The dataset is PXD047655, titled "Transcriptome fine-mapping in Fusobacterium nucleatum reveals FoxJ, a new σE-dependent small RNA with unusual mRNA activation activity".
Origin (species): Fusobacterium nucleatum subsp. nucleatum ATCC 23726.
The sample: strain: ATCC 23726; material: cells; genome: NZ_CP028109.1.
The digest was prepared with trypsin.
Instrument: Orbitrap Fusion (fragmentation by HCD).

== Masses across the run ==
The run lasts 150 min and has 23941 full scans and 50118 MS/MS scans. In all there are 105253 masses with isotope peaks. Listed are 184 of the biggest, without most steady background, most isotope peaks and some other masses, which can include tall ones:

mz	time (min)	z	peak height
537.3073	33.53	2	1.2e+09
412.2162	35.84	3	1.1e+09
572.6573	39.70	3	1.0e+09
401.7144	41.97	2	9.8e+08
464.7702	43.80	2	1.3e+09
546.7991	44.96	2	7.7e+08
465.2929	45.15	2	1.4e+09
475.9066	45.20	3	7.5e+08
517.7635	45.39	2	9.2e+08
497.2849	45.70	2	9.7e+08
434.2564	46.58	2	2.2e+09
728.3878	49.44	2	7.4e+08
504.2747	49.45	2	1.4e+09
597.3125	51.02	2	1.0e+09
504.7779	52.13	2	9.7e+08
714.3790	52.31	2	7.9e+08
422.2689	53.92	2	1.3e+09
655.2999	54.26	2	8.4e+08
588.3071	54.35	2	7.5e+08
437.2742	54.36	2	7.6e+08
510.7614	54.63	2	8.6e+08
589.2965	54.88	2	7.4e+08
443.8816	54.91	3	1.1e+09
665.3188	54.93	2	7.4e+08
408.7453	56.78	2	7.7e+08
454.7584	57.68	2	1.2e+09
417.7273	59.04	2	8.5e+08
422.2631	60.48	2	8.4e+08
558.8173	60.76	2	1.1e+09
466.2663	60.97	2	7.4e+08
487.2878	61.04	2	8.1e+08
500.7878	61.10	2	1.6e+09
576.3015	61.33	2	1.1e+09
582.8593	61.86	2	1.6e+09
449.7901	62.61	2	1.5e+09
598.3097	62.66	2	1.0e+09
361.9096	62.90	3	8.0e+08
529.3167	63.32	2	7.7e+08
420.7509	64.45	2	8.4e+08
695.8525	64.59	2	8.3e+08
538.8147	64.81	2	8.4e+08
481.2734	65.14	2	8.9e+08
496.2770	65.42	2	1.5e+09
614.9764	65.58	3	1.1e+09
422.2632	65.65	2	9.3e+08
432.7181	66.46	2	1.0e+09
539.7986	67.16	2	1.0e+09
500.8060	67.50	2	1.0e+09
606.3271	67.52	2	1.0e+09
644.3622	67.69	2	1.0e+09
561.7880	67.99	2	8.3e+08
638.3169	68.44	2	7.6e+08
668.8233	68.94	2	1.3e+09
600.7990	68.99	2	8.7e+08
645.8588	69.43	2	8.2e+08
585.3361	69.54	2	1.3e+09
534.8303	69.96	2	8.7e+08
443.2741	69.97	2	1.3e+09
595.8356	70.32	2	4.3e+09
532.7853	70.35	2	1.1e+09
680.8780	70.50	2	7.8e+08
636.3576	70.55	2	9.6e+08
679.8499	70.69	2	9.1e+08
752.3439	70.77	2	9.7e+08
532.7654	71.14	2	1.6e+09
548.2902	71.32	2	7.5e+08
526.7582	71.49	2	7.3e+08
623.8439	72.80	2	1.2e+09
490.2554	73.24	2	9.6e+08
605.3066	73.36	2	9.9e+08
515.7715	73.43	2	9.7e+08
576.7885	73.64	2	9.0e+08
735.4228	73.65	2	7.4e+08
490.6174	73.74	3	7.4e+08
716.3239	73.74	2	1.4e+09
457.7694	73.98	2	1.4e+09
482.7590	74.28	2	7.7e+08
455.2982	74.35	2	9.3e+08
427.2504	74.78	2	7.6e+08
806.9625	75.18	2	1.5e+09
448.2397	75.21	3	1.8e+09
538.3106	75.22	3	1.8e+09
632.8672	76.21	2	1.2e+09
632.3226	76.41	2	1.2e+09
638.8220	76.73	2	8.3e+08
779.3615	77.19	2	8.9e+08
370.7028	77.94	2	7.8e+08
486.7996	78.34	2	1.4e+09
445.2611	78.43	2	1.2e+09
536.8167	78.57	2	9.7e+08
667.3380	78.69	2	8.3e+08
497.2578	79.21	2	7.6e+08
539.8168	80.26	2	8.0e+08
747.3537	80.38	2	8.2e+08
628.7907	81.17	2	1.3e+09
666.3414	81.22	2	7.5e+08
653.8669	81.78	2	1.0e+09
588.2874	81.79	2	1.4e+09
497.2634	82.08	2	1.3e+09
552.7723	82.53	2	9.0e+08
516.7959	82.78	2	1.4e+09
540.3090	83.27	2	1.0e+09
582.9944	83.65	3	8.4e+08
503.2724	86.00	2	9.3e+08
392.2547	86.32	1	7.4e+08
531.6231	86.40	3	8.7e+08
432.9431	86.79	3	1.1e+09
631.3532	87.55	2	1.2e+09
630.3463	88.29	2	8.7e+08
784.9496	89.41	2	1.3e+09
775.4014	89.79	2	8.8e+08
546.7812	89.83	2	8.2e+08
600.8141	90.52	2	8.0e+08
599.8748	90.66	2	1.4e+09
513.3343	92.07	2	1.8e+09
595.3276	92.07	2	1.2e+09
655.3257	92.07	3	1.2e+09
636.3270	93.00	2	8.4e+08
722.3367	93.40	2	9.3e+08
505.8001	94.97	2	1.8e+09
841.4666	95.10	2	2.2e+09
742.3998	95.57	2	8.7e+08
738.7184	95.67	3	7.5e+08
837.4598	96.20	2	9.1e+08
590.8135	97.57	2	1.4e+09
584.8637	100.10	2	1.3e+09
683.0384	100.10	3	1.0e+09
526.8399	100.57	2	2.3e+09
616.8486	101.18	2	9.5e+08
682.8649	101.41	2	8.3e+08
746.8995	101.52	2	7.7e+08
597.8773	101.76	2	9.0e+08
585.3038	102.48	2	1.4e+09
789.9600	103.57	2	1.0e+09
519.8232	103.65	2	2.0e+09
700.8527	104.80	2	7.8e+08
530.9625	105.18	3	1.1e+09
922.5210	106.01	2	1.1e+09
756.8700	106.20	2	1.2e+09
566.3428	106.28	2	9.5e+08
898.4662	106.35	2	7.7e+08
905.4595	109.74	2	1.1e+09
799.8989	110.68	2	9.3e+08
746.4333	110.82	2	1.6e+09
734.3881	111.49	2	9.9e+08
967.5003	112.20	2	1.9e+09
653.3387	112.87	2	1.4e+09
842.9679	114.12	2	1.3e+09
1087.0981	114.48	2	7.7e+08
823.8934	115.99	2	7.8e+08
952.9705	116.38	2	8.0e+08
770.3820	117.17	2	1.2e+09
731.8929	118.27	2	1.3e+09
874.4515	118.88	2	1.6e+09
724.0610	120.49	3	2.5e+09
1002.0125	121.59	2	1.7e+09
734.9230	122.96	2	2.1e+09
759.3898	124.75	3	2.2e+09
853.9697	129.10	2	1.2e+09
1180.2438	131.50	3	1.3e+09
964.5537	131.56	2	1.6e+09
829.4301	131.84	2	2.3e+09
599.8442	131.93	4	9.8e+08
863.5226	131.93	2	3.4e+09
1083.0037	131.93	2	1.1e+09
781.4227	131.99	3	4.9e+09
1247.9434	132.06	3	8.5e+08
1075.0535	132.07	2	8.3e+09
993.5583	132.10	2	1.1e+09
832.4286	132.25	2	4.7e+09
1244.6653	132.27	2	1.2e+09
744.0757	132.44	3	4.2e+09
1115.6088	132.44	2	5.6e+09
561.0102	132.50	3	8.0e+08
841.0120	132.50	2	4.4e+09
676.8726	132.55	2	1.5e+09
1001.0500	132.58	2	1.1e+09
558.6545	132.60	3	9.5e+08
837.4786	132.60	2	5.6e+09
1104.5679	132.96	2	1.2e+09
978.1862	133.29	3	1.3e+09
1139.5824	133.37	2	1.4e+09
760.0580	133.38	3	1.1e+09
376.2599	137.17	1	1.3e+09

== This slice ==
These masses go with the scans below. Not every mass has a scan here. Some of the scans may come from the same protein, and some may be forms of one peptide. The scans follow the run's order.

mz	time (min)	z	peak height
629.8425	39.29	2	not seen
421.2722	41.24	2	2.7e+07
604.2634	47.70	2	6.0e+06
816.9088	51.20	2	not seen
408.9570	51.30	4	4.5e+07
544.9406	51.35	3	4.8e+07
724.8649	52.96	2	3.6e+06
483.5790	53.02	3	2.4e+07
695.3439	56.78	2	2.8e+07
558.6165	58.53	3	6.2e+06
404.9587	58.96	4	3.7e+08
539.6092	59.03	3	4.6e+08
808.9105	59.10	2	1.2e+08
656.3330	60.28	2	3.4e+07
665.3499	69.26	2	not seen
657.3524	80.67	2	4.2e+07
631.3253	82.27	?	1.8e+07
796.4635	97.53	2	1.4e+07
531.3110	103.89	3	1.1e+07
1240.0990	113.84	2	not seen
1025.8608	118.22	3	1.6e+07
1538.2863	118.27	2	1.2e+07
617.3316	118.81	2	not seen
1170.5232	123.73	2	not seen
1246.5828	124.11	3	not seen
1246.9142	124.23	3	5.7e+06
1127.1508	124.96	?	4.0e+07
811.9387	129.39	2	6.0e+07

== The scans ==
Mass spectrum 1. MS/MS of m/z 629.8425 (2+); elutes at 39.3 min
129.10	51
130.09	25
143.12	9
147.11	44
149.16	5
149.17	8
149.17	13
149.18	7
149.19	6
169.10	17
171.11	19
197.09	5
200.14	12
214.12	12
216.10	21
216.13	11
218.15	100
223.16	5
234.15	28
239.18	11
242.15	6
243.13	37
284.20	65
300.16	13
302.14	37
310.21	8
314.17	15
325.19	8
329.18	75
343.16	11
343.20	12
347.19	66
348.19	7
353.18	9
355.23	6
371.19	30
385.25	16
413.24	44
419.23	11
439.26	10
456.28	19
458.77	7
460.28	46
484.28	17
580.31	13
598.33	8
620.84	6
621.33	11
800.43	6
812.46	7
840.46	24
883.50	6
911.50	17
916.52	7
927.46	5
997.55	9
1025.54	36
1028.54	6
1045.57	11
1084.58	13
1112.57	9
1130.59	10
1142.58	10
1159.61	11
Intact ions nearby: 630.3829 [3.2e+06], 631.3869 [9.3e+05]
Matched peaks: y1 at 147.11, y2 at 234.15, y3 at 348.19, y4 at 419.23, y8 at 916.52, y8++ at 458.77, y9 at 1045.57, y10 at 1159.61, y10++ at 580.31, b2 at 214.12, b3 at 343.16, b5 at 598.33, b7 at 840.46, b8 at 911.50, b9 at 1025.54, b10 at 1112.57, y1-H2O at 129.10, y1-NH3 at 130.09, y2-H2O at 216.13, y7-NH3 at 800.43, y9-NH3 at 1028.54, y10-NH3 at 1142.58, b2-NH3 at 197.09, a7 at 812.46, a8 at 883.50, a9 at 997.55, a10 at 1084.58, p-H2O++ at 620.84, p-NH3++ at 621.33, int. IEA at 314.17
Peptide matches:
1) VNEVRIEANSK 99%

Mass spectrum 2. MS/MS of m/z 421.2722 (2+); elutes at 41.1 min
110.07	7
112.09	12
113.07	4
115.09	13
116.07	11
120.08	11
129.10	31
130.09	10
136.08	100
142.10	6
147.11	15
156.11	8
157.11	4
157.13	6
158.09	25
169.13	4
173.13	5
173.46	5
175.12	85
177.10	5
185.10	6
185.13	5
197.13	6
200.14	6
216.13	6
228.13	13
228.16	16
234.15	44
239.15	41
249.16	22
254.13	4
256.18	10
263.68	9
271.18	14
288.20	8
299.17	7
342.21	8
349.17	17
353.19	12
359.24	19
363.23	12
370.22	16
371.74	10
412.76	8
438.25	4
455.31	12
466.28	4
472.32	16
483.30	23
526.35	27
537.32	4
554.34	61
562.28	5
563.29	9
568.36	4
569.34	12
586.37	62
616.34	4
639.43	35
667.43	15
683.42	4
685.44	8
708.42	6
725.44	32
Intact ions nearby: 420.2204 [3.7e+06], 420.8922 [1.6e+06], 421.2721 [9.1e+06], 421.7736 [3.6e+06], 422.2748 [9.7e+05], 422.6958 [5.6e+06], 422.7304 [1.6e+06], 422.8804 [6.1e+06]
Matched peaks: y1 at 175.12, y2 at 288.20, y3 at 359.24, y4 at 472.32, y5 at 586.37, y6++ at 371.74, b2 at 256.18, b3 at 370.22, b4 at 483.30, b5 at 554.34, b6 at 667.43, y1-H2O at 157.11, y1-NH3 at 158.09, y2-NH3 at 271.18, y3-NH3 at 342.21, y5-NH3 at 569.34, y6-NH3 at 725.44, y6-NH3++ at 363.23, b2-NH3 at 239.15, b3-NH3 at 353.19, b4-NH3 at 466.28, b5-NH3 at 537.32, a4 at 455.31, a5 at 526.35, a6 at 639.43, p-NH3++ at 412.76, int. LA-CO at 157.13, int. LA at 185.13, int. NL-CO at 200.14, int. NL at 228.13, int. NLA at 299.17, imm R-NH3 at 112.09
Peptide matches:
1) VRNLALR 99%

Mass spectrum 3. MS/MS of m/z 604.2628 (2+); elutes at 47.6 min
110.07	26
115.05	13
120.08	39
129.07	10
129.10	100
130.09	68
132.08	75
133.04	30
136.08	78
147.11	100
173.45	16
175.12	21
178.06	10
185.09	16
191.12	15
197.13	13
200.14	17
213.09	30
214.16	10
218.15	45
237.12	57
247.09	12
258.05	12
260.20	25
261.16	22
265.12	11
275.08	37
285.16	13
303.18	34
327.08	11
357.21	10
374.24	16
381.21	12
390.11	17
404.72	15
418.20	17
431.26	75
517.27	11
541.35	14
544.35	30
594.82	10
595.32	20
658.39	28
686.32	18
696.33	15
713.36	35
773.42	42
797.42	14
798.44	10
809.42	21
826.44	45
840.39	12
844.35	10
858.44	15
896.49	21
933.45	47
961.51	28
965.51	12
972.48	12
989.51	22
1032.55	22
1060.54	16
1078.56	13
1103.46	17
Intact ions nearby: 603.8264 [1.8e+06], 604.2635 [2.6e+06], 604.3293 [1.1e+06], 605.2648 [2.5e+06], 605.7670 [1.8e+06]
Matched peaks: y1 at 147.11, y2 at 260.20, y3 at 374.24, y4 at 431.26, y5 at 544.35, y6 at 658.39, y7 at 773.42, y8 at 933.45, b2 at 275.08, y1-H2O at 129.10, y1-NH3 at 130.09, y3-NH3 at 357.21, b2-NH3 at 258.05, a2 at 247.09, int. NLG at 285.16, int. C[Carbamidomethyl]DN at 390.11, imm C(cam) at 133.04
Peptide matches:
1) NC[Carbamidomethyl]C[Carbamidomethyl]DNLGNIK 99%
Probable co-eluting peptide: QLGREELYAK, charge 2, m/z 603.83; its peaks: y2 at 218.15, y3 at 381.21, b6 at 713.36, b7 at 826.44, y8 at 965.51, b8 at 989.51, b9 at 1060.54

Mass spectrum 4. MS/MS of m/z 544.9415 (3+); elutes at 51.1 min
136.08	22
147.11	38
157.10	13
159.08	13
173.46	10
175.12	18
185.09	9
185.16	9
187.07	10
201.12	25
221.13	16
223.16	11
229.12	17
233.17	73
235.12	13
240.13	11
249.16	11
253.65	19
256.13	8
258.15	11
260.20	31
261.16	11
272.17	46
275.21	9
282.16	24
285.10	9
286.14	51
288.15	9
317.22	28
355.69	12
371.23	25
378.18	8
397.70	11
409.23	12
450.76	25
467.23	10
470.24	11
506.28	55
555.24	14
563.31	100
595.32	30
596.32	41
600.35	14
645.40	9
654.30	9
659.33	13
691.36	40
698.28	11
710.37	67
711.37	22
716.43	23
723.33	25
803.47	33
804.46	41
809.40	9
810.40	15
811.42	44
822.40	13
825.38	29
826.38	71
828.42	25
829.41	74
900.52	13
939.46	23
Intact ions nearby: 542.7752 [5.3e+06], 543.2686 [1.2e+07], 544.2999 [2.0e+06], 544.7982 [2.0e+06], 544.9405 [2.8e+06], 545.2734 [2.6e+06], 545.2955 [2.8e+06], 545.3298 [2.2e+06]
Matched peaks: y1 at 175.12, y2 at 272.17, y3 at 409.23, y4 at 506.28, y4++ at 253.65, y5 at 563.31, y5++ at 282.16, y6 at 710.37, y6++ at 355.69, y7 at 811.42, b8 at 723.33, b9 at 822.40, y7-NH3++ at 397.70, b3-H2O at 288.15, b8-CH4SO at 659.33, int. GVT-H2O at 240.13, int. GVT at 258.15
Peptide matches:
1) APHM[Oxidation]VGGGVTFGPHPR 99%

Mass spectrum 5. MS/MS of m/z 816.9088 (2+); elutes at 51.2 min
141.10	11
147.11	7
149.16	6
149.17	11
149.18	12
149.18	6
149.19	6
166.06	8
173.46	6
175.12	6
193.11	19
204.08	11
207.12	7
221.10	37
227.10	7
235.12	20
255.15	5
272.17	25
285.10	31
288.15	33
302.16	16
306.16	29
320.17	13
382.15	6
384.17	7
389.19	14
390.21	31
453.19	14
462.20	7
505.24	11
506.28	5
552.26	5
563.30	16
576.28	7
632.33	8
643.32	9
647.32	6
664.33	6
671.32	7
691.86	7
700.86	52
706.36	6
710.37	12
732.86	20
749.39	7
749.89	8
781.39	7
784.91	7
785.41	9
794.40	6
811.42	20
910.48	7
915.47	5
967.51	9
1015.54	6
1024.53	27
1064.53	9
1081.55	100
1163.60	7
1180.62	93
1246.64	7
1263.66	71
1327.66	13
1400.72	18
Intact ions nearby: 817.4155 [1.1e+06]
Same neutral mass as scan 4, at another charge and at about the same time. Recurring here: scan 4's y1, y2, y4, y5, y6 and y7.
Matched peaks: y1 at 175.12, y2 at 272.17, y4 at 506.28, y5 at 563.30, y6 at 710.37, y7 at 811.42, y8 at 910.48, y9 at 967.51, y10 at 1024.53, y11 at 1081.55, y12 at 1180.62, y13 at 1327.66, y13++ at 664.33, y14++ at 732.86, y15++ at 781.39, b3 at 306.16, b4 at 453.19, b5 at 552.26, y2-NH3 at 255.15, y7-NH3 at 794.40, y11-NH3 at 1064.53, y12-NH3 at 1163.60, y13-CH4SO at 1263.66, y13-CH4SO++ at 632.33, y14-CH4SO at 1400.72, y14-CH4SO++ at 700.86, y15-CH4SO++ at 749.39, b3-H2O at 288.15, b4-CH4SO at 389.19, a2 at 141.10, p-CH4SO++ at 784.91, int. PH-CO at 207.12, int. PH at 235.12, int. HM[Oxidation] at 285.10, int. PHM[Oxidation] at 382.15, int. HM[Oxidation]V at 384.17, y15-CH4SO++ isotope at 749.89, p-CH4SO++ isotope at 785.41
Peptide matches:
1) APHM[Oxidation]VGGGVTFGPHPR 99%

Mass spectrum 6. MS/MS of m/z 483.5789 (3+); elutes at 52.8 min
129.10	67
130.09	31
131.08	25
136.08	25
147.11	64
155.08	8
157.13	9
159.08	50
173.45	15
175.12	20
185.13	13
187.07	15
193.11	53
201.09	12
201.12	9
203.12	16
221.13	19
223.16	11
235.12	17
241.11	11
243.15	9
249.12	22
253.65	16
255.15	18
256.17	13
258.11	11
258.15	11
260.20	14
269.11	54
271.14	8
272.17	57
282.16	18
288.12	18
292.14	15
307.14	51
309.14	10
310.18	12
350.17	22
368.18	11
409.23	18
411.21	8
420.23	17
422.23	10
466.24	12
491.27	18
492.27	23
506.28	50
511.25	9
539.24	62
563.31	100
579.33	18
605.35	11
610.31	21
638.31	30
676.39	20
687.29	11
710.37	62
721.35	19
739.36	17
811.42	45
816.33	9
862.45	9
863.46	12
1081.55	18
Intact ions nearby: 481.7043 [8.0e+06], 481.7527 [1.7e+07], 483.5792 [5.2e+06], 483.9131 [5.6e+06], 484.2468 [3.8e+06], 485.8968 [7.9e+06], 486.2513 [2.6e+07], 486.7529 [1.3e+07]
Against scan 4, the neutral mass is about 184.09 Da lighter. Recurring here: that scan's y2, y3, y4, y4++, y5, y5++, y6 and y7. Shifted by that mass: that scan's b8 to 539.24 (b6 here), b9 to 638.31 (b7 here).
Matched peaks: y1 at 175.12, y2 at 272.17, y3 at 409.23, y4 at 506.28, y4++ at 253.65, y5 at 563.31, y5++ at 282.16, y6 at 710.37, y7 at 811.42, y11 at 1081.55, b2 at 269.11, b3 at 368.18, b6 at 539.24, b7 at 638.31, b8 at 739.36, y2-NH3 at 255.15, b3-H2O at 350.17, b8-H2O at 721.35, a2 at 241.11, a6 at 511.25, a7 at 610.31, int. GP at 155.08, int. VT at 201.12, int. TF-CO at 221.13, int. PH at 235.12, int. TF at 249.12, int. GVT at 258.15, int. VGGG at 271.14, int. GPH at 292.14
Peptide matches:
1) HMVGGGVTFGPHPR 99%

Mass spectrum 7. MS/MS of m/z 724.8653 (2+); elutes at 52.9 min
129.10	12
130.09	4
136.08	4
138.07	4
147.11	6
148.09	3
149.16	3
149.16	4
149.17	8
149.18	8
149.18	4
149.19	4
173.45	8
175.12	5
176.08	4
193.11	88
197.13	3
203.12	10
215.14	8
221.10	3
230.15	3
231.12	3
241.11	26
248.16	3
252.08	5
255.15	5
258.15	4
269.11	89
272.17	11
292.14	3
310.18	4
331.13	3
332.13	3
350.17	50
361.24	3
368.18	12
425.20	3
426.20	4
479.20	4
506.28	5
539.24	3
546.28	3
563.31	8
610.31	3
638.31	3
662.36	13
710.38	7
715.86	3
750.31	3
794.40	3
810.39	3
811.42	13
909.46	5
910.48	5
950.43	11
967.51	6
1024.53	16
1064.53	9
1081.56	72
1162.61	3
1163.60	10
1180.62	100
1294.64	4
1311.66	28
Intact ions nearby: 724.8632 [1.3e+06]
Same neutral mass as scan 6, at another charge and at about the same time. The peaks in common include that scan's b7, y1, y2, y4, y5, y6, y7 and y11.
Matched peaks: y1 at 175.12, y2 at 272.17, y4 at 506.28, y5 at 563.31, y6 at 710.38, y7 at 811.42, y9 at 967.51, y10 at 1024.53, y11 at 1081.56, y12 at 1180.62, y13 at 1311.66, b2 at 269.11, b3 at 368.18, b4 at 425.20, b6 at 539.24, b7 at 638.31, y2-NH3 at 255.15, y5-NH3 at 546.28, y7-NH3 at 794.40, y11-NH3 at 1064.53, y12-H2O at 1162.61, y12-NH3 at 1163.60, y13-NH3 at 1294.64, b3-H2O at 350.17, a2 at 241.11, a7 at 610.31, p-H2O++ at 715.86, int. MV-CO at 203.12, int. MV at 231.12, int. GVT at 258.15, int. GPH at 292.14
Peptide matches:
1) HMVGGGVTFGPHPR 99%

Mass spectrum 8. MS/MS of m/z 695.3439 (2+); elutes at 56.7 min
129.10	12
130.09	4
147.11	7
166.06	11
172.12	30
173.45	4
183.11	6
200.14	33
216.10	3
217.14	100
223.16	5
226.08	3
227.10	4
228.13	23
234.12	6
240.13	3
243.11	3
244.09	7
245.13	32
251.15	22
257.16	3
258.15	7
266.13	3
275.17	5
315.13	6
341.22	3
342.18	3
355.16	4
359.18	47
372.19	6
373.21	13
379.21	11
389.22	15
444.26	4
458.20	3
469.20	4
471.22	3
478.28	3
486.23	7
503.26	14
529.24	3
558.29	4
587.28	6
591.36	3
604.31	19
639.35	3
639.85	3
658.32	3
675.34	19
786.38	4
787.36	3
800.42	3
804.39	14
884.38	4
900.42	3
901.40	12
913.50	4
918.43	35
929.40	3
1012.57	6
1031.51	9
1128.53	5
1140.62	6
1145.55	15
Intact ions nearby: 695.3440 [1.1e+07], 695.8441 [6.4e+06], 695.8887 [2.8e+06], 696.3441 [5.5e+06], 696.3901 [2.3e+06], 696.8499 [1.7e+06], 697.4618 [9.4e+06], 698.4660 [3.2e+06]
Matched peaks: y1 at 147.11, y2 at 275.17, y3 at 389.22, y4 at 503.26, y5 at 604.31, y6 at 675.34, y7 at 804.39, y8 at 918.43, y9 at 1031.51, y10 at 1145.55, b2 at 245.13, b3 at 359.18, b7 at 786.38, y1-H2O at 129.10, y1-NH3 at 130.09, y2-H2O at 257.16, y2-NH3 at 258.15, y3-NH3 at 372.19, y4-NH3 at 486.23, y5-NH3 at 587.28, y6-NH3 at 658.32, y7-NH3 at 787.36, y8-H2O at 900.42, y8-NH3 at 901.40, y10-NH3 at 1128.53, a2 at 217.14, int. IN-CO at 200.14, int. TN at 216.10, int. NE-H2O at 226.08, int. IN at 228.13, int. NQ at 243.11, int. NE at 244.09, int. NEA at 315.13, int. INI at 341.22, int. NIN at 342.18, int. TNNQ at 458.20, int. NINE at 471.22
Peptide matches:
1) MININEATNNQK 99%

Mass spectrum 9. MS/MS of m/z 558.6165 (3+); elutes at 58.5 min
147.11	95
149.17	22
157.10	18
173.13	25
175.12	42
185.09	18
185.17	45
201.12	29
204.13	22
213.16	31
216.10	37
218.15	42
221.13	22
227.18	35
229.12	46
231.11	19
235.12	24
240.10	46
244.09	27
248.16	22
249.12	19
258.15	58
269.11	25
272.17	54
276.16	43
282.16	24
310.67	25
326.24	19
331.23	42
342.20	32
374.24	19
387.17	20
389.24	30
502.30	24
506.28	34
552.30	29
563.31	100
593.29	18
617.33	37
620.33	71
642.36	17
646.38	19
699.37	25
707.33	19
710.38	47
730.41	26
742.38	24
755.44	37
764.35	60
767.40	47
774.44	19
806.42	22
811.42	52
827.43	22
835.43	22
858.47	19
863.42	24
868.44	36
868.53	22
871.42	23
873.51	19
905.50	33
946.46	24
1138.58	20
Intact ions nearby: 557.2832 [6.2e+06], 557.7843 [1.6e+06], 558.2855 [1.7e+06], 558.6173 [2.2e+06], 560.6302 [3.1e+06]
Against scan 5, the neutral mass is about 41.02 Da heavier. The peaks in common include that scan's y1, y2, y4, y5, y6 and y7. Moved by the same mass: that scan's b5 to 593.29.
Matched peaks: y1 at 175.12, y2 at 272.17, y4 at 506.28, y5 at 563.31, y5++ at 282.16, y6 at 710.38, y7 at 811.42, b5 at 593.29, b7 at 707.33, b8 at 764.35, b9 at 863.42, b10-H2O at 946.46, a9 at 835.43, int. GVT at 258.15
Peptide matches:
1) APH[Carbamidomethyl]MVGGGVTFGPHPR 50%
2) APHMVGGGVTFGPH[Carbamidomethyl]PR 15%
These differ only in where the modification sits.

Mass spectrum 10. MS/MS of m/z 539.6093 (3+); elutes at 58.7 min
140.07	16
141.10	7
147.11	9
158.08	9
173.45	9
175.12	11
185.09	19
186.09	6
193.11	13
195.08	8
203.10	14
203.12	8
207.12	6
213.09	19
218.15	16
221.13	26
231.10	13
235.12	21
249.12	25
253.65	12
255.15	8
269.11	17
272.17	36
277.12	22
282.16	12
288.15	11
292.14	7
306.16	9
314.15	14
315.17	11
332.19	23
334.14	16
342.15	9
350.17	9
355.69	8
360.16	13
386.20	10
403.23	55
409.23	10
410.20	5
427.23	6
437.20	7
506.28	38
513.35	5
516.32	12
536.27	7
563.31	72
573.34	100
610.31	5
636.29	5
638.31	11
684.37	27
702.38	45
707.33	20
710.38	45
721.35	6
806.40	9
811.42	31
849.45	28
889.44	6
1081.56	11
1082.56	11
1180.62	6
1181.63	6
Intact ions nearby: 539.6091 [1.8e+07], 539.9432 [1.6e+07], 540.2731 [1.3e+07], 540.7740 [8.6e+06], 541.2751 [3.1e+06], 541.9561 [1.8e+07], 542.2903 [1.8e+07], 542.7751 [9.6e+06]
Relative to scan 4, this peptide measures about 16.00 Da lighter. Shared peaks include scan 4's y3, y4, y4++, y5, y5++, y6, y6++ and y7. Moved by the same mass: scan 4's b8 to 707.33, b9 to 806.40.
Matched peaks: y1 at 175.12, y2 at 272.17, y3 at 409.23, y4 at 506.28, y4++ at 253.65, y5 at 563.31, y5++ at 282.16, y6 at 710.38, y6++ at 355.69, y7 at 811.42, y11 at 1081.56, y12 at 1180.62, b3 at 306.16, b4 at 437.20, b5 at 536.27, b8 at 707.33, b9 at 806.40, y2-NH3 at 255.15, b3-H2O at 288.15, b10-H2O at 889.44, a2 at 141.10, int. GPH at 292.14, int. GGVT at 315.17, y11 isotope at 1082.56, y12 isotope at 1181.63
Peptide matches:
1) APHMVGGGVTFGPHPR 99%
Probable co-eluting peptide: ETFEGIANAK, charge 2, m/z 540.27; its peaks: y1 at 147.11, y2 at 218.15, b2 at 231.10, y3 at 332.19, y4 at 403.23, y5 at 516.32, y6 at 573.34, y7 at 702.38, y8 at 849.45

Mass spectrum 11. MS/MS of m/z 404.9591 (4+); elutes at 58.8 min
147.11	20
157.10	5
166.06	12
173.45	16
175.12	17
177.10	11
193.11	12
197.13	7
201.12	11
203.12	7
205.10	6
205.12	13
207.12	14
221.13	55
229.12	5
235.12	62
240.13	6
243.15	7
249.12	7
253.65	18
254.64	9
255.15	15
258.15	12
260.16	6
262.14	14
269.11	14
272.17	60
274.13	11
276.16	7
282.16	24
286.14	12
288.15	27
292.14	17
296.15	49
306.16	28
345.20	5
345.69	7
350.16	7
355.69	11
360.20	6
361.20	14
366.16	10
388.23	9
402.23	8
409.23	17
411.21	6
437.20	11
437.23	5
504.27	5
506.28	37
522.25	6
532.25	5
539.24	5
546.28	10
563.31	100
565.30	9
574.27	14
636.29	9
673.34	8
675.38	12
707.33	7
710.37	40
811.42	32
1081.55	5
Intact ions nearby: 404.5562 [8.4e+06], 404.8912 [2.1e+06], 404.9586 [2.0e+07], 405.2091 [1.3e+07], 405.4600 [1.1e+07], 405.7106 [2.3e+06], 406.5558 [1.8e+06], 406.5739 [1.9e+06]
The same neutral mass as scan 10, at another charge and at about the same time. The peaks in common include scan 10's y4, y4++, y5, y5++, y6, y6++, y7 and y11.
Matched peaks: y1 at 175.12, y2 at 272.17, y3 at 409.23, y3++ at 205.12, y4 at 506.28, y4++ at 253.65, y5 at 563.31, y5++ at 282.16, y6 at 710.37, y6++ at 355.69, y7 at 811.42, y11 at 1081.55, b3 at 306.16, b4 at 437.20, b8 at 707.33, y2-NH3 at 255.15, y5-NH3 at 546.28, b3-H2O at 288.15, int. VG at 157.10, int. FG-CO at 177.10, int. VT at 201.12, int. FG at 205.10, int. PH-CO at 207.12, int. TF-CO at 221.13, int. PH at 235.12, int. GVT-H2O at 240.13, int. TF at 249.12, int. GVT at 258.15, int. HM at 269.11, int. GPH at 292.14, int. PHM at 366.16, int. PHMVG at 522.25
Peptide matches:
1) APHMVGGGVTFGPHPR 99%

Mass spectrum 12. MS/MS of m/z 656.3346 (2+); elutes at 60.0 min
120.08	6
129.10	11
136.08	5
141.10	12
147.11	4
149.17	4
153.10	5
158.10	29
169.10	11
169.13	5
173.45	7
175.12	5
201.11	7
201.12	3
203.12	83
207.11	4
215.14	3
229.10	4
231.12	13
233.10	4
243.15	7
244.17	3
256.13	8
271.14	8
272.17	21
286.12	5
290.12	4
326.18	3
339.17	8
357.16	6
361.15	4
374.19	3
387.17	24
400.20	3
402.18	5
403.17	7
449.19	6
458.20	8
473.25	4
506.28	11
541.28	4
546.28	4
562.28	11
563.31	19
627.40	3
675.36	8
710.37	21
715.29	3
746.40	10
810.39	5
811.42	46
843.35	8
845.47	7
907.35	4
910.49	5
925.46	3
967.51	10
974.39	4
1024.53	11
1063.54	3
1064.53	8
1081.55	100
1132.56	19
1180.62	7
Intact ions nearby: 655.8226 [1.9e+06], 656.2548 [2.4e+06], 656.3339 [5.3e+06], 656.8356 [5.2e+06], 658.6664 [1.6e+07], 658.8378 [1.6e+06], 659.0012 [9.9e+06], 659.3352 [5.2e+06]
Against scan 6, the neutral mass is about 137.06 Da lighter. The peaks in common include scan 6's y1, y2, y4, y5, y6, y7 and y11. Shifted by that mass: scan 6's b3 to 231.12 (b2 here), b6 to 402.18 (b5 here).
Matched peaks: y1 at 175.12, y2 at 272.17, y4 at 506.28, y5 at 563.31, y6 at 710.37, y7 at 811.42, y8 at 910.49, y9 at 967.51, y10 at 1024.53, y11 at 1081.55, y11++ at 541.28, y12 at 1180.62, b2 at 231.12, b5 at 402.18, y5-NH3 at 546.28, y11-H2O at 1063.54, y11-NH3 at 1064.53, a2 at 203.12, a5 at 374.19, int. VT at 201.12, int. VGGG at 271.14, imm F at 120.08
Peptide matches:
1) MVGGGVTFGPHPR 99%

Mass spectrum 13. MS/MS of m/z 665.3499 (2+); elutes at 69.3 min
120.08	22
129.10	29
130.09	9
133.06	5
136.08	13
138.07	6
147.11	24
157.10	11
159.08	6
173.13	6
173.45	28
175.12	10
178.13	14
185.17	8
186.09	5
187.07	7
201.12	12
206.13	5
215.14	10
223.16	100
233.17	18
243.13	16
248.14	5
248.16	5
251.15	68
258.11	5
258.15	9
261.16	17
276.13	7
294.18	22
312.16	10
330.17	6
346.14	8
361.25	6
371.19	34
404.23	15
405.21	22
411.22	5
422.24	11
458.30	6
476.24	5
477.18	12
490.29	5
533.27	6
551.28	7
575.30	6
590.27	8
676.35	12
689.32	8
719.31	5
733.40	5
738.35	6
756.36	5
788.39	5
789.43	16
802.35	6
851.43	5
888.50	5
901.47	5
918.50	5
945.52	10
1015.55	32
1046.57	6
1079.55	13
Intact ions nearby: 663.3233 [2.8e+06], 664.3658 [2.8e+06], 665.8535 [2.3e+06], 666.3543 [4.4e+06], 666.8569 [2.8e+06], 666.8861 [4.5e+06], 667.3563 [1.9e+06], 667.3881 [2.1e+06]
Matched peaks: y1 at 147.11, y3 at 361.25, y4 at 490.29, y9 at 1079.55, b2 at 251.15, y1-H2O at 129.10, y1-NH3 at 130.09, y8-CH4SO at 918.50, y9-CH4SO at 1015.55, a2 at 223.16, int. PTM[Oxidation] at 346.14, int. PTM[Oxidation]M at 477.18, int. PTM[Oxidation]MI at 590.27, int. PTM[Oxidation]MIE at 719.31
Peptide matches:
1) HLPTM[Oxidation]MIETIK 45%
2) HLPTMM[Oxidation]IETIK 40%
These differ only in where the modification sits.

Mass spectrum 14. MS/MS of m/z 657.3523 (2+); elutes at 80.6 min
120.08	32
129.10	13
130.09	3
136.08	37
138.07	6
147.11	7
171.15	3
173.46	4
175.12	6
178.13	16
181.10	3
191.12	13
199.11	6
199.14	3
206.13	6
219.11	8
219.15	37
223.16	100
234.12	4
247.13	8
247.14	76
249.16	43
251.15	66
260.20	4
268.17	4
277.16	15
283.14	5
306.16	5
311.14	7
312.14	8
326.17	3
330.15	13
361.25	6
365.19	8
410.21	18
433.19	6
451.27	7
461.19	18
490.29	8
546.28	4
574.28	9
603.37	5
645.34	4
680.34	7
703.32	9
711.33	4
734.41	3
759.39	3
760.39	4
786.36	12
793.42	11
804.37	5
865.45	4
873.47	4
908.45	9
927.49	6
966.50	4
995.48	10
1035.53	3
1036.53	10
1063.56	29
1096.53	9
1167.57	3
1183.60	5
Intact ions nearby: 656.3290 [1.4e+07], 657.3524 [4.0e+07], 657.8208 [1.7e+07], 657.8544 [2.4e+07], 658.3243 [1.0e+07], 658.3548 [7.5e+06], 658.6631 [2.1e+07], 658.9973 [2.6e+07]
Matched peaks: y1 at 147.11, y2 at 260.20, y3 at 361.25, y4 at 490.29, y5 at 603.37, y6 at 734.41, y7 at 865.45, y8 at 966.50, y9 at 1063.56, b2 at 251.15, b6 at 711.33, y1-H2O at 129.10, y1-NH3 at 130.09, a2 at 223.16, int. PTM-H2O at 312.14, int. PTM at 330.15, int. PTMM at 461.19, int. PTMMI at 574.28, int. PTMMIE at 703.32
Peptide matches:
1) HLPTMMIETIK 99%
Probable co-eluting peptide: FATSDLNDLYR, charge 2, m/z 657.82; its peaks: y1 at 175.12, b2 at 219.11, y3 at 451.27, y5 at 680.34, y6 at 793.42, y7 at 908.45, y8 at 995.48, y9 at 1096.53, y10 at 1167.57

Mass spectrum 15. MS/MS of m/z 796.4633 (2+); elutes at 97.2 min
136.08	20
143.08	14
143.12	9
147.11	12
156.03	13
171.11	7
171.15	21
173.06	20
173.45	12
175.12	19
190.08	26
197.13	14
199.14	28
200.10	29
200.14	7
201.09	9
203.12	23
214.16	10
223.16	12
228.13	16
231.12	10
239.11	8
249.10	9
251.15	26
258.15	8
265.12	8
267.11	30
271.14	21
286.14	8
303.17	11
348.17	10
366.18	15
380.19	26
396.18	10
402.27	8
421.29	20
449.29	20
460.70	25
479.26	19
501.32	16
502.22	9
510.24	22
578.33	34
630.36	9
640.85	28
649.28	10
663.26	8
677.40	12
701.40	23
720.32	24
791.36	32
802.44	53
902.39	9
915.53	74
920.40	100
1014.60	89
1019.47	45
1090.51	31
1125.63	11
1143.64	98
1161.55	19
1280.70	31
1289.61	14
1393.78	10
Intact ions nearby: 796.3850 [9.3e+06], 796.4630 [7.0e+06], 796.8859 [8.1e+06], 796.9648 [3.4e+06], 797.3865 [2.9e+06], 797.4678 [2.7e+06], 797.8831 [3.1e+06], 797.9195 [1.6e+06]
Matched peaks: y1 at 175.12, y5 at 501.32, y6 at 630.36, y7 at 701.40, y8 at 802.44, y9 at 915.53, y10 at 1014.60, y11 at 1143.64, y12 at 1280.70, y12++ at 640.85, y13 at 1393.78, b2 at 199.14, b4 at 449.29, b5 at 578.33, b6 at 677.40, y11-H2O at 1125.63, a2 at 171.15, a4 at 421.29, int. AA at 143.08, int. AE at 201.09, int. LH-CO at 223.16, int. HE-CO at 239.11, int. HE-H2O at 249.10, int. LH at 251.15, int. HE at 267.11, int. HEV-H2O at 348.17, int. HEV at 366.18, int. LHE at 380.19, int. VLHE at 479.26
Peptide matches:
1) VVLHEVLTAELAAAR 99%
Probable co-eluting peptide: KEEDFAAEVAAQING, charge 2, m/z 796.39; its peaks: y2 at 190.08, b2 at 258.15, y3 at 303.17, b4 at 502.22, b5 at 649.28, b6 at 720.32, b7 at 791.36, b8 at 920.40, b9 at 1019.47, b10 at 1090.51, b11 at 1161.55, b12 at 1289.61

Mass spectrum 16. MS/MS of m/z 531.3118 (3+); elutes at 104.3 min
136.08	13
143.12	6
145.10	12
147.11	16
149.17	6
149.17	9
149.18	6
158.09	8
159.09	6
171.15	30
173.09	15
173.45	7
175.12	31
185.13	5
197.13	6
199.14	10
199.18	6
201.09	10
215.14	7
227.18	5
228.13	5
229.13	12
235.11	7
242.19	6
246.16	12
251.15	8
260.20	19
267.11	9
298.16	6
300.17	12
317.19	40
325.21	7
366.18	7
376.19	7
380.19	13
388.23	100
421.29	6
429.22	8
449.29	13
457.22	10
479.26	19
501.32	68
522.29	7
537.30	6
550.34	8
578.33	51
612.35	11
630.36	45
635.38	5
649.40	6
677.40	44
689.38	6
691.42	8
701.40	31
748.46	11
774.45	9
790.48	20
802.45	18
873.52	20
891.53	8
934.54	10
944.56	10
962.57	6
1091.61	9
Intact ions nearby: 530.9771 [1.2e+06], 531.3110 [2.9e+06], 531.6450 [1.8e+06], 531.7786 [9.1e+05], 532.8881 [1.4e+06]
The same neutral mass as scan 15, at another charge, but 7 min later. Recurring here: that scan's b4, b5, b6, y1, y5, y6, y7 and y8.
Matched peaks: y1 at 175.12, y2 at 246.16, y3 at 317.19, y4 at 388.23, y5 at 501.32, y6 at 630.36, y7 at 701.40, y8 at 802.45, b2 at 199.14, b4 at 449.29, b5 at 578.33, b6 at 677.40, b7 at 790.48, b8 at 891.53, b9 at 962.57, b10 at 1091.61, y1-NH3 at 158.09, y2-NH3 at 229.13, y3-NH3 at 300.17, y6-H2O at 612.35, b8-H2O at 873.52, b9-H2O at 944.56, b10-H2O++ at 537.30, a2 at 171.15, a4 at 421.29, a5 at 550.34, a6 at 649.40, int. TA-CO at 145.10, int. TA at 173.09, int. LA at 185.13, int. LT-H2O at 197.13, int. AE at 201.09, int. LT at 215.14, int. LH at 251.15, int. HE at 267.11, int. HEV at 366.18, int. LHE at 380.19, int. VLHE at 479.26
Peptide matches:
1) VVLHEVLTAELAAAR 99%

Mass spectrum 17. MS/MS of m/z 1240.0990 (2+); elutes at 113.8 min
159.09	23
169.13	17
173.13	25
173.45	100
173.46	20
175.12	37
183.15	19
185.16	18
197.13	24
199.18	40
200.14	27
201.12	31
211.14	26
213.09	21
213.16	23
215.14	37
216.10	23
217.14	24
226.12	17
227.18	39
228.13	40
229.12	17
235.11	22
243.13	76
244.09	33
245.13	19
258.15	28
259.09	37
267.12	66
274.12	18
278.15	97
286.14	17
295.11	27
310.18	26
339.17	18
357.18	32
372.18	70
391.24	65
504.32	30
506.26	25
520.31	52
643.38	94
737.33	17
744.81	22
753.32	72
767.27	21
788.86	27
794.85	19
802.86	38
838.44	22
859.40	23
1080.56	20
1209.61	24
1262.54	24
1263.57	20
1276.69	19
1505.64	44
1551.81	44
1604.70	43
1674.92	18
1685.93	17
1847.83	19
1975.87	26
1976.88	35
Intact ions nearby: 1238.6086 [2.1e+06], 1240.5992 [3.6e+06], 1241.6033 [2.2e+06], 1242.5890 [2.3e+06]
Matched peaks: y2 at 278.15, y3 at 391.24, y4 at 504.32, b2 at 295.11, b6 at 767.27, b10 at 1262.54, b12 at 1505.64, b12++ at 753.32, b13 at 1604.70, b13++ at 802.86, b14++ at 859.40, b16 at 1975.87, b12-NH3++ at 744.81, a2 at 267.12, int. LEN-H2O at 339.17, int. LEN at 357.18, int. LEE at 372.18, b16 isotope at 1976.88
Peptide matches:
1) MYEDNNPRLENEVLEEIIMK 90%

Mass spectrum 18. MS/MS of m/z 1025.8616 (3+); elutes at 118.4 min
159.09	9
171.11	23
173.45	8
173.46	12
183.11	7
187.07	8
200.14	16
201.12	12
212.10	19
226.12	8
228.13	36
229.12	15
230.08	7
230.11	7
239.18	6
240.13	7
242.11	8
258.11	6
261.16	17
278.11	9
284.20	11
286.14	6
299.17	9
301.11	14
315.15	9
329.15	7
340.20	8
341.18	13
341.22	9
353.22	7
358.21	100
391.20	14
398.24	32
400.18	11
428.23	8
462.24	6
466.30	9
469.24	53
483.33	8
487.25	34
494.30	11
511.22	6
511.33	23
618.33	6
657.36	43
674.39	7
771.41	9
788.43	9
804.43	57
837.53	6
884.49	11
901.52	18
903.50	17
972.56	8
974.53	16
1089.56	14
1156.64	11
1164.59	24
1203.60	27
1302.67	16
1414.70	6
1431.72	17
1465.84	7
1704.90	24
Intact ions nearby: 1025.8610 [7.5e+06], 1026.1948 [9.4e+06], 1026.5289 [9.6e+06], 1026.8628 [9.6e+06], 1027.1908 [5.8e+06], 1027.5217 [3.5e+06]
Matched peaks: y2 at 261.16, y3 at 358.21, y4 at 487.25, y6 at 657.36, y7 at 804.43, y8 at 903.50, y9 at 974.53, y10 at 1089.56, y11 at 1203.60, y12 at 1302.67, y13 at 1431.72, b2 at 171.11, b3 at 284.20, b4 at 398.24, b5 at 511.33, b6 at 674.39, b7 at 788.43, b8 at 901.52, b9 at 972.56, y3-H2O at 340.20, y3-NH3 at 341.18, y4-H2O at 469.24, y13-NH3 at 1414.70, b5-NH3 at 494.30, b7-NH3 at 771.41, b8-NH3 at 884.49, a5 at 483.33, int. TV-H2O at 183.11, int. GE at 187.07, int. LN-CO at 200.14, int. TV at 201.12, int. PN at 212.10, int. LN at 228.13, int. VE at 229.12, int. ND at 230.08, int. QT at 230.11, int. EQ at 258.11, int. YN at 278.11, int. DAV at 286.14, int. NLA at 299.17, int. NDA at 301.11, int. VND at 329.15, int. LNI at 341.22, int. NIY at 391.20, int. VNDA at 400.18, int. YNLA at 462.24
Peptide matches:
1) AVLNIYNLAGEQTGTVEVNDAVFGIEPNK 99%

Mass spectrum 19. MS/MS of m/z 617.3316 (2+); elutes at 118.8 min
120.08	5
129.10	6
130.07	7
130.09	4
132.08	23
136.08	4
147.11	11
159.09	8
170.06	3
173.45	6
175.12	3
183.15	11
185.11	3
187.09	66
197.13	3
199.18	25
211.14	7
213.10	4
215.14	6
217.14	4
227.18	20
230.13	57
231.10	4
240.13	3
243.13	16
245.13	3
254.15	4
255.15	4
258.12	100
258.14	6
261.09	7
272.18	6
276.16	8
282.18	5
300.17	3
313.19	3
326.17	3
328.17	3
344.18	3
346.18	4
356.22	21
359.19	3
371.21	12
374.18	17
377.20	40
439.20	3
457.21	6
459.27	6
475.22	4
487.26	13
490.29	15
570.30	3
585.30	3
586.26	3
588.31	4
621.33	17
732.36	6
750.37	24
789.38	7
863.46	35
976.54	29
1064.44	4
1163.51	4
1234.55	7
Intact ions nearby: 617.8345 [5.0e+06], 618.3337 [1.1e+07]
Matched peaks: y1 at 147.11, y2 at 276.16, y3 at 377.20, y4 at 490.29, y5 at 621.33, y6 at 750.37, y7 at 863.46, y8 at 976.54, b2 at 258.12, b3 at 371.21, y1-H2O at 129.10, y1-NH3 at 130.09, y2-H2O at 258.14, y3-H2O at 359.19, y6-H2O at 732.36, a2 at 230.13, int. IT-H2O at 197.13, int. LL-CO at 199.18, int. IT at 215.14, int. MI-CO at 217.14, int. LL at 227.18, int. TE at 231.10, int. LE at 243.13, int. MI at 245.13, int. EM at 261.09, int. WL-CO at 272.18, int. WL at 300.17, int. ITE-H2O at 326.17, int. MIT-H2O at 328.17, int. ITE at 344.18, int. MIT at 346.18, int. LLE at 356.22, int. LEM at 374.18, int. EMIT at 475.22, int. LLEM at 487.26, imm W at 159.09
Peptide matches:
1) AWLLEMITEK 98%

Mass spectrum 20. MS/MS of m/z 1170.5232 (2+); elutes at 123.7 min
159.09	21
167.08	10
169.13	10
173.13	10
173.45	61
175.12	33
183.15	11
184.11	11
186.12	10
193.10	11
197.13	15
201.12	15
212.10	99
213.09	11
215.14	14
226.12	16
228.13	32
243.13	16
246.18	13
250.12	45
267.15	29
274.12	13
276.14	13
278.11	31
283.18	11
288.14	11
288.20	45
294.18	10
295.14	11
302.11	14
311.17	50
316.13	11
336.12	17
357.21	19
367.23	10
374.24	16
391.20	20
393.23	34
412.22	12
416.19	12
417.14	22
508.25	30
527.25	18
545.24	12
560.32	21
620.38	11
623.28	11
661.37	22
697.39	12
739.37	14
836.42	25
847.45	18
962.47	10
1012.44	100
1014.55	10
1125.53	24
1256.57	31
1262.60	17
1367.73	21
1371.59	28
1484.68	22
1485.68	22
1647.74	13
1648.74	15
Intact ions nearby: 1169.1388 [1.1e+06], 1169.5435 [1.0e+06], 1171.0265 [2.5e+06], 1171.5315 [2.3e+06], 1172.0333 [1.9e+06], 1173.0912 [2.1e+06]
Matched peaks: y1 at 175.12, y3 at 393.23, y4 at 508.25, y5 at 623.28, y8 at 1012.44, y9 at 1125.53, y10 at 1256.57, y11 at 1371.59, y12 at 1484.68, y13 at 1647.74, b2 at 278.11, b3 at 391.20, b5-NH3 at 545.24, a2 at 250.12, int. LGNM at 416.19, y12 isotope at 1485.68, y13 isotope at 1648.74
Peptide matches:
1) NYLGNMYLDMLPYEDDFAR 99%

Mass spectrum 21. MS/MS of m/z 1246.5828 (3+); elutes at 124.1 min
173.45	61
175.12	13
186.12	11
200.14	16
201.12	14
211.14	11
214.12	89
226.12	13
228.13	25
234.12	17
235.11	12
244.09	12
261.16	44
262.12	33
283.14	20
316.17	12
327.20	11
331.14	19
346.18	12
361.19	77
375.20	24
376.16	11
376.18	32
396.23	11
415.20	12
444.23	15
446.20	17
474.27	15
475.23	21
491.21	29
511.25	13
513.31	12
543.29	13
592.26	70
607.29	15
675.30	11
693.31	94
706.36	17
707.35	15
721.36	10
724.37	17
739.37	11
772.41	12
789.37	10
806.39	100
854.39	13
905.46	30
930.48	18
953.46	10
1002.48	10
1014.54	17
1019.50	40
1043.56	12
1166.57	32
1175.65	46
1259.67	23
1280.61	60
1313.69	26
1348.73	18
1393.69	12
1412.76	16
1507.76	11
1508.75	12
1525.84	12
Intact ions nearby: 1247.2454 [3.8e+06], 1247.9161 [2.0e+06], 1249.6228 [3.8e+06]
Matched peaks: y2 at 261.16, y3 at 376.18, y4 at 491.21, y5 at 592.26, y6 at 693.31, y7 at 806.39, y8 at 905.46, y9 at 1019.50, y10 at 1166.57, y12 at 1393.69, b2 at 214.12, b3 at 361.19, b4 at 474.27, b6 at 724.37, y6-H2O at 675.30, y7-NH3 at 789.37, y8-H2O++ at 444.23, y9-NH3 at 1002.48, b5-H2O at 543.29, b6-H2O at 706.36, a2 at 186.12, int. IN-CO at 200.14, int. LS at 201.12, int. IN at 228.13, int. NF-CO at 234.12, int. EN at 244.09, int. NF at 262.12, int. NVL at 327.20, int. NFL at 375.20, int. NFN at 376.16, int. NFNV at 475.23, int. FLSY at 511.25
Peptide matches:
1) VNFLSYINSNQNNTETDFENINFNVLTTDDNK 99%

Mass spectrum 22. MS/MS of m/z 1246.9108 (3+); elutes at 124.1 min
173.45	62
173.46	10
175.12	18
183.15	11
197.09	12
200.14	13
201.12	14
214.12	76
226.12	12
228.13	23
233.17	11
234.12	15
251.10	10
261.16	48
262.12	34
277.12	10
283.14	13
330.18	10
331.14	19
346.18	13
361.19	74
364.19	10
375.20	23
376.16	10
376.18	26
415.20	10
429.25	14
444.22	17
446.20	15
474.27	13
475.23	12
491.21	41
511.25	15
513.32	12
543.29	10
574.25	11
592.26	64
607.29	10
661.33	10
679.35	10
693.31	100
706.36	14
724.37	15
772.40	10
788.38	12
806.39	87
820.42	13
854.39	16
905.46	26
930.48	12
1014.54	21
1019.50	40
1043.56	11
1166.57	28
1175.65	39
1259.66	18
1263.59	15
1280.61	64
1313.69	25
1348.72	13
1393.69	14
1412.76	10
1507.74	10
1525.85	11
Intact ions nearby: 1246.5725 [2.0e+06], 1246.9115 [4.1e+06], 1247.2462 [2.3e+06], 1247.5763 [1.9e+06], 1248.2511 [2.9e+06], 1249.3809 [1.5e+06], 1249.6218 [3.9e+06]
Matched peaks: y2 at 261.16, y3 at 376.18, y4 at 491.21, y5 at 592.26, y6 at 693.31, y7 at 806.39, y8 at 905.46, y9 at 1019.50, y10 at 1166.57, y11 at 1280.61, y12 at 1393.69, y13 at 1507.74, b2 at 214.12, b3 at 361.19, b4 at 474.27, b6 at 724.37, y5-H2O at 574.25, y7-H2O at 788.38, y8-H2O++ at 444.22, b2-NH3 at 197.09, b5-H2O at 543.29, b6-H2O at 706.36, b7-NH3 at 820.42, b11-H2O at 1263.59, int. IN-CO at 200.14, int. LS at 201.12, int. IN at 228.13, int. NF-CO at 234.12, int. SY at 251.10, int. NF at 262.12, int. FE at 277.12, int. LSY-H2O at 346.18, int. LSY at 364.19, int. NFL at 375.20, int. NFN at 376.16, int. NFNV at 475.23, int. FLSY at 511.25
Peptide matches:
1) VNFLSYINSDQNNTETDFENINFNVLTTDDNK 90%
2) VNFLSYINSNQNNTETDFENINFNVLTTDDNK with an M+1 precursor 10%
The evidence is split between these peptides.

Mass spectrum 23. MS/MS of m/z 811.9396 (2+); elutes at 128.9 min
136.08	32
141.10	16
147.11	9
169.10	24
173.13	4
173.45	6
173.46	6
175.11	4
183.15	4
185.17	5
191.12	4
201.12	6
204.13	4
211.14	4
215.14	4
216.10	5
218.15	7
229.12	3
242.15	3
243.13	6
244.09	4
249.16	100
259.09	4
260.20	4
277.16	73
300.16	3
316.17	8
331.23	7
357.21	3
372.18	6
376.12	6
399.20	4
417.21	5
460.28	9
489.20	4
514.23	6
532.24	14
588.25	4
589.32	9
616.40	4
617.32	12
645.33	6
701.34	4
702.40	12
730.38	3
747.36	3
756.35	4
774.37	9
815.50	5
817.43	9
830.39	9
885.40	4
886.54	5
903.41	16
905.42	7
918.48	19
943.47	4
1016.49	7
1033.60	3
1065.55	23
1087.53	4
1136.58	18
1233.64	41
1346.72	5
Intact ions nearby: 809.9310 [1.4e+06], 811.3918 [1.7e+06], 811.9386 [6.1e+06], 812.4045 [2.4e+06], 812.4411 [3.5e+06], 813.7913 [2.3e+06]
Matched peaks: y1 at 147.11, y2 at 218.15, y3 at 331.23, y4 at 460.28, y5 at 589.32, y6 at 702.40, y7 at 817.43, y8 at 918.48, y9 at 1065.55, y10 at 1136.58, y11 at 1233.64, y11++ at 617.32, y12 at 1346.72, b2 at 277.16, y2-NH3 at 201.12, a2 at 249.16, int. PA-CO at 141.10, int. PA at 169.10, int. LP-CO at 183.15, int. LP at 211.14, int. LE-CO at 215.14, int. DL at 229.12, int. LE at 243.13, int. EE at 259.09, int. PAF at 316.17, int. LEE at 372.18, int. PAFT at 417.21, int. PAFTD at 532.24, int. PAFTDL at 645.33, imm Y at 136.08
Peptide matches:
1) IYLPAFTDLEELAK 99%

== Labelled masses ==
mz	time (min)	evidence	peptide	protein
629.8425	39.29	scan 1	VNEVRIEANSK	Enhanced serine sensitivity protein SseB (D5RB37)
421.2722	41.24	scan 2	VRNLALR	rplD
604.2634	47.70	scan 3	NC[Carbamidomethyl]C[Carbamidomethyl]DNLGNIK	Enhanced serine sensitivity protein SseB (D5RB37)
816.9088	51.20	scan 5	APHM[Oxidation]VGGGVTFGPHPR	rplD
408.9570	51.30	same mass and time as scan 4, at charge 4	APHM[Oxidation]VGGGVTFGPHPR	rplD
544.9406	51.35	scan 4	APHM[Oxidation]VGGGVTFGPHPR	rplD
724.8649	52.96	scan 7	HMVGGGVTFGPHPR	rplD
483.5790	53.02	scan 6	HMVGGGVTFGPHPR	rplD
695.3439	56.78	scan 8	MININEATNNQK	Enhanced serine sensitivity protein SseB (D5RB37)
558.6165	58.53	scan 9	APH[Carbamidomethyl]MVGGGVTFGPHPR (uncertain)	rplD, if the peptide is right
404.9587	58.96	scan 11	APHMVGGGVTFGPHPR	rplD
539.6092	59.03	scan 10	APHMVGGGVTFGPHPR	rplD
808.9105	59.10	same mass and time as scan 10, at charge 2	APHMVGGGVTFGPHPR	rplD
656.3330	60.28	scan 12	MVGGGVTFGPHPR	rplD
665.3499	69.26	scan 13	HLPTM[Oxidation]MIETIK (site uncertain)	Enhanced serine sensitivity protein SseB (D5RB37)
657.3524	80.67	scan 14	HLPTMMIETIK	Enhanced serine sensitivity protein SseB (D5RB37)
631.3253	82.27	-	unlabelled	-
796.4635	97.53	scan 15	VVLHEVLTAELAAAR	rplD
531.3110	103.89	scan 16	VVLHEVLTAELAAAR	rplD
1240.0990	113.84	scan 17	MYEDNNPRLENEVLEEIIMK	Enhanced serine sensitivity protein SseB (D5RB37)
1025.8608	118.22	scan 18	AVLNIYNLAGEQTGTVEVNDAVFGIEPNK	rplD
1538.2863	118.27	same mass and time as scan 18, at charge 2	AVLNIYNLAGEQTGTVEVNDAVFGIEPNK	rplD
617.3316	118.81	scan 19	AWLLEMITEK	Enhanced serine sensitivity protein SseB (D5RB37)
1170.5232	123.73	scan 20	NYLGNMYLDMLPYEDDFAR	Enhanced serine sensitivity protein SseB (D5RB37)
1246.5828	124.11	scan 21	VNFLSYINSNQNNTETDFENINFNVLTTDDNK	Enhanced serine sensitivity protein SseB (D5RB37)
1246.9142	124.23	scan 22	VNFLSYINSDQNNTETDFENINFNVLTTDDNK	Enhanced serine sensitivity protein SseB (D5RB37) (or a close relative)
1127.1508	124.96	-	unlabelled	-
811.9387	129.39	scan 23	IYLPAFTDLEELAK	Enhanced serine sensitivity protein SseB (D5RB37)

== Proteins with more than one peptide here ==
- Scans 1, 3, 8, 13, 14, 17, 19, 20, 21, 22 and 23: 10 peptides of Enhanced serine sensitivity protein SseB (HMPREF0397_0422, D5RB37). These scans cover residues 1-12, 20-85, 144-154, 162-182, 184-193 and 220-238 of its 252 residues. 1 of the peptides could also come from a close relative.
- Scans 2, 4, 5, 6, 7, 10, 11, 12, 15, 16 and 18: 6 peptides of Large ribosomal subunit protein uL4 (rplD, Q8RIF6). These scans cover residues 2-45, 80-95 and 105-111 of its 209 residues. Scan 9 may belong here too.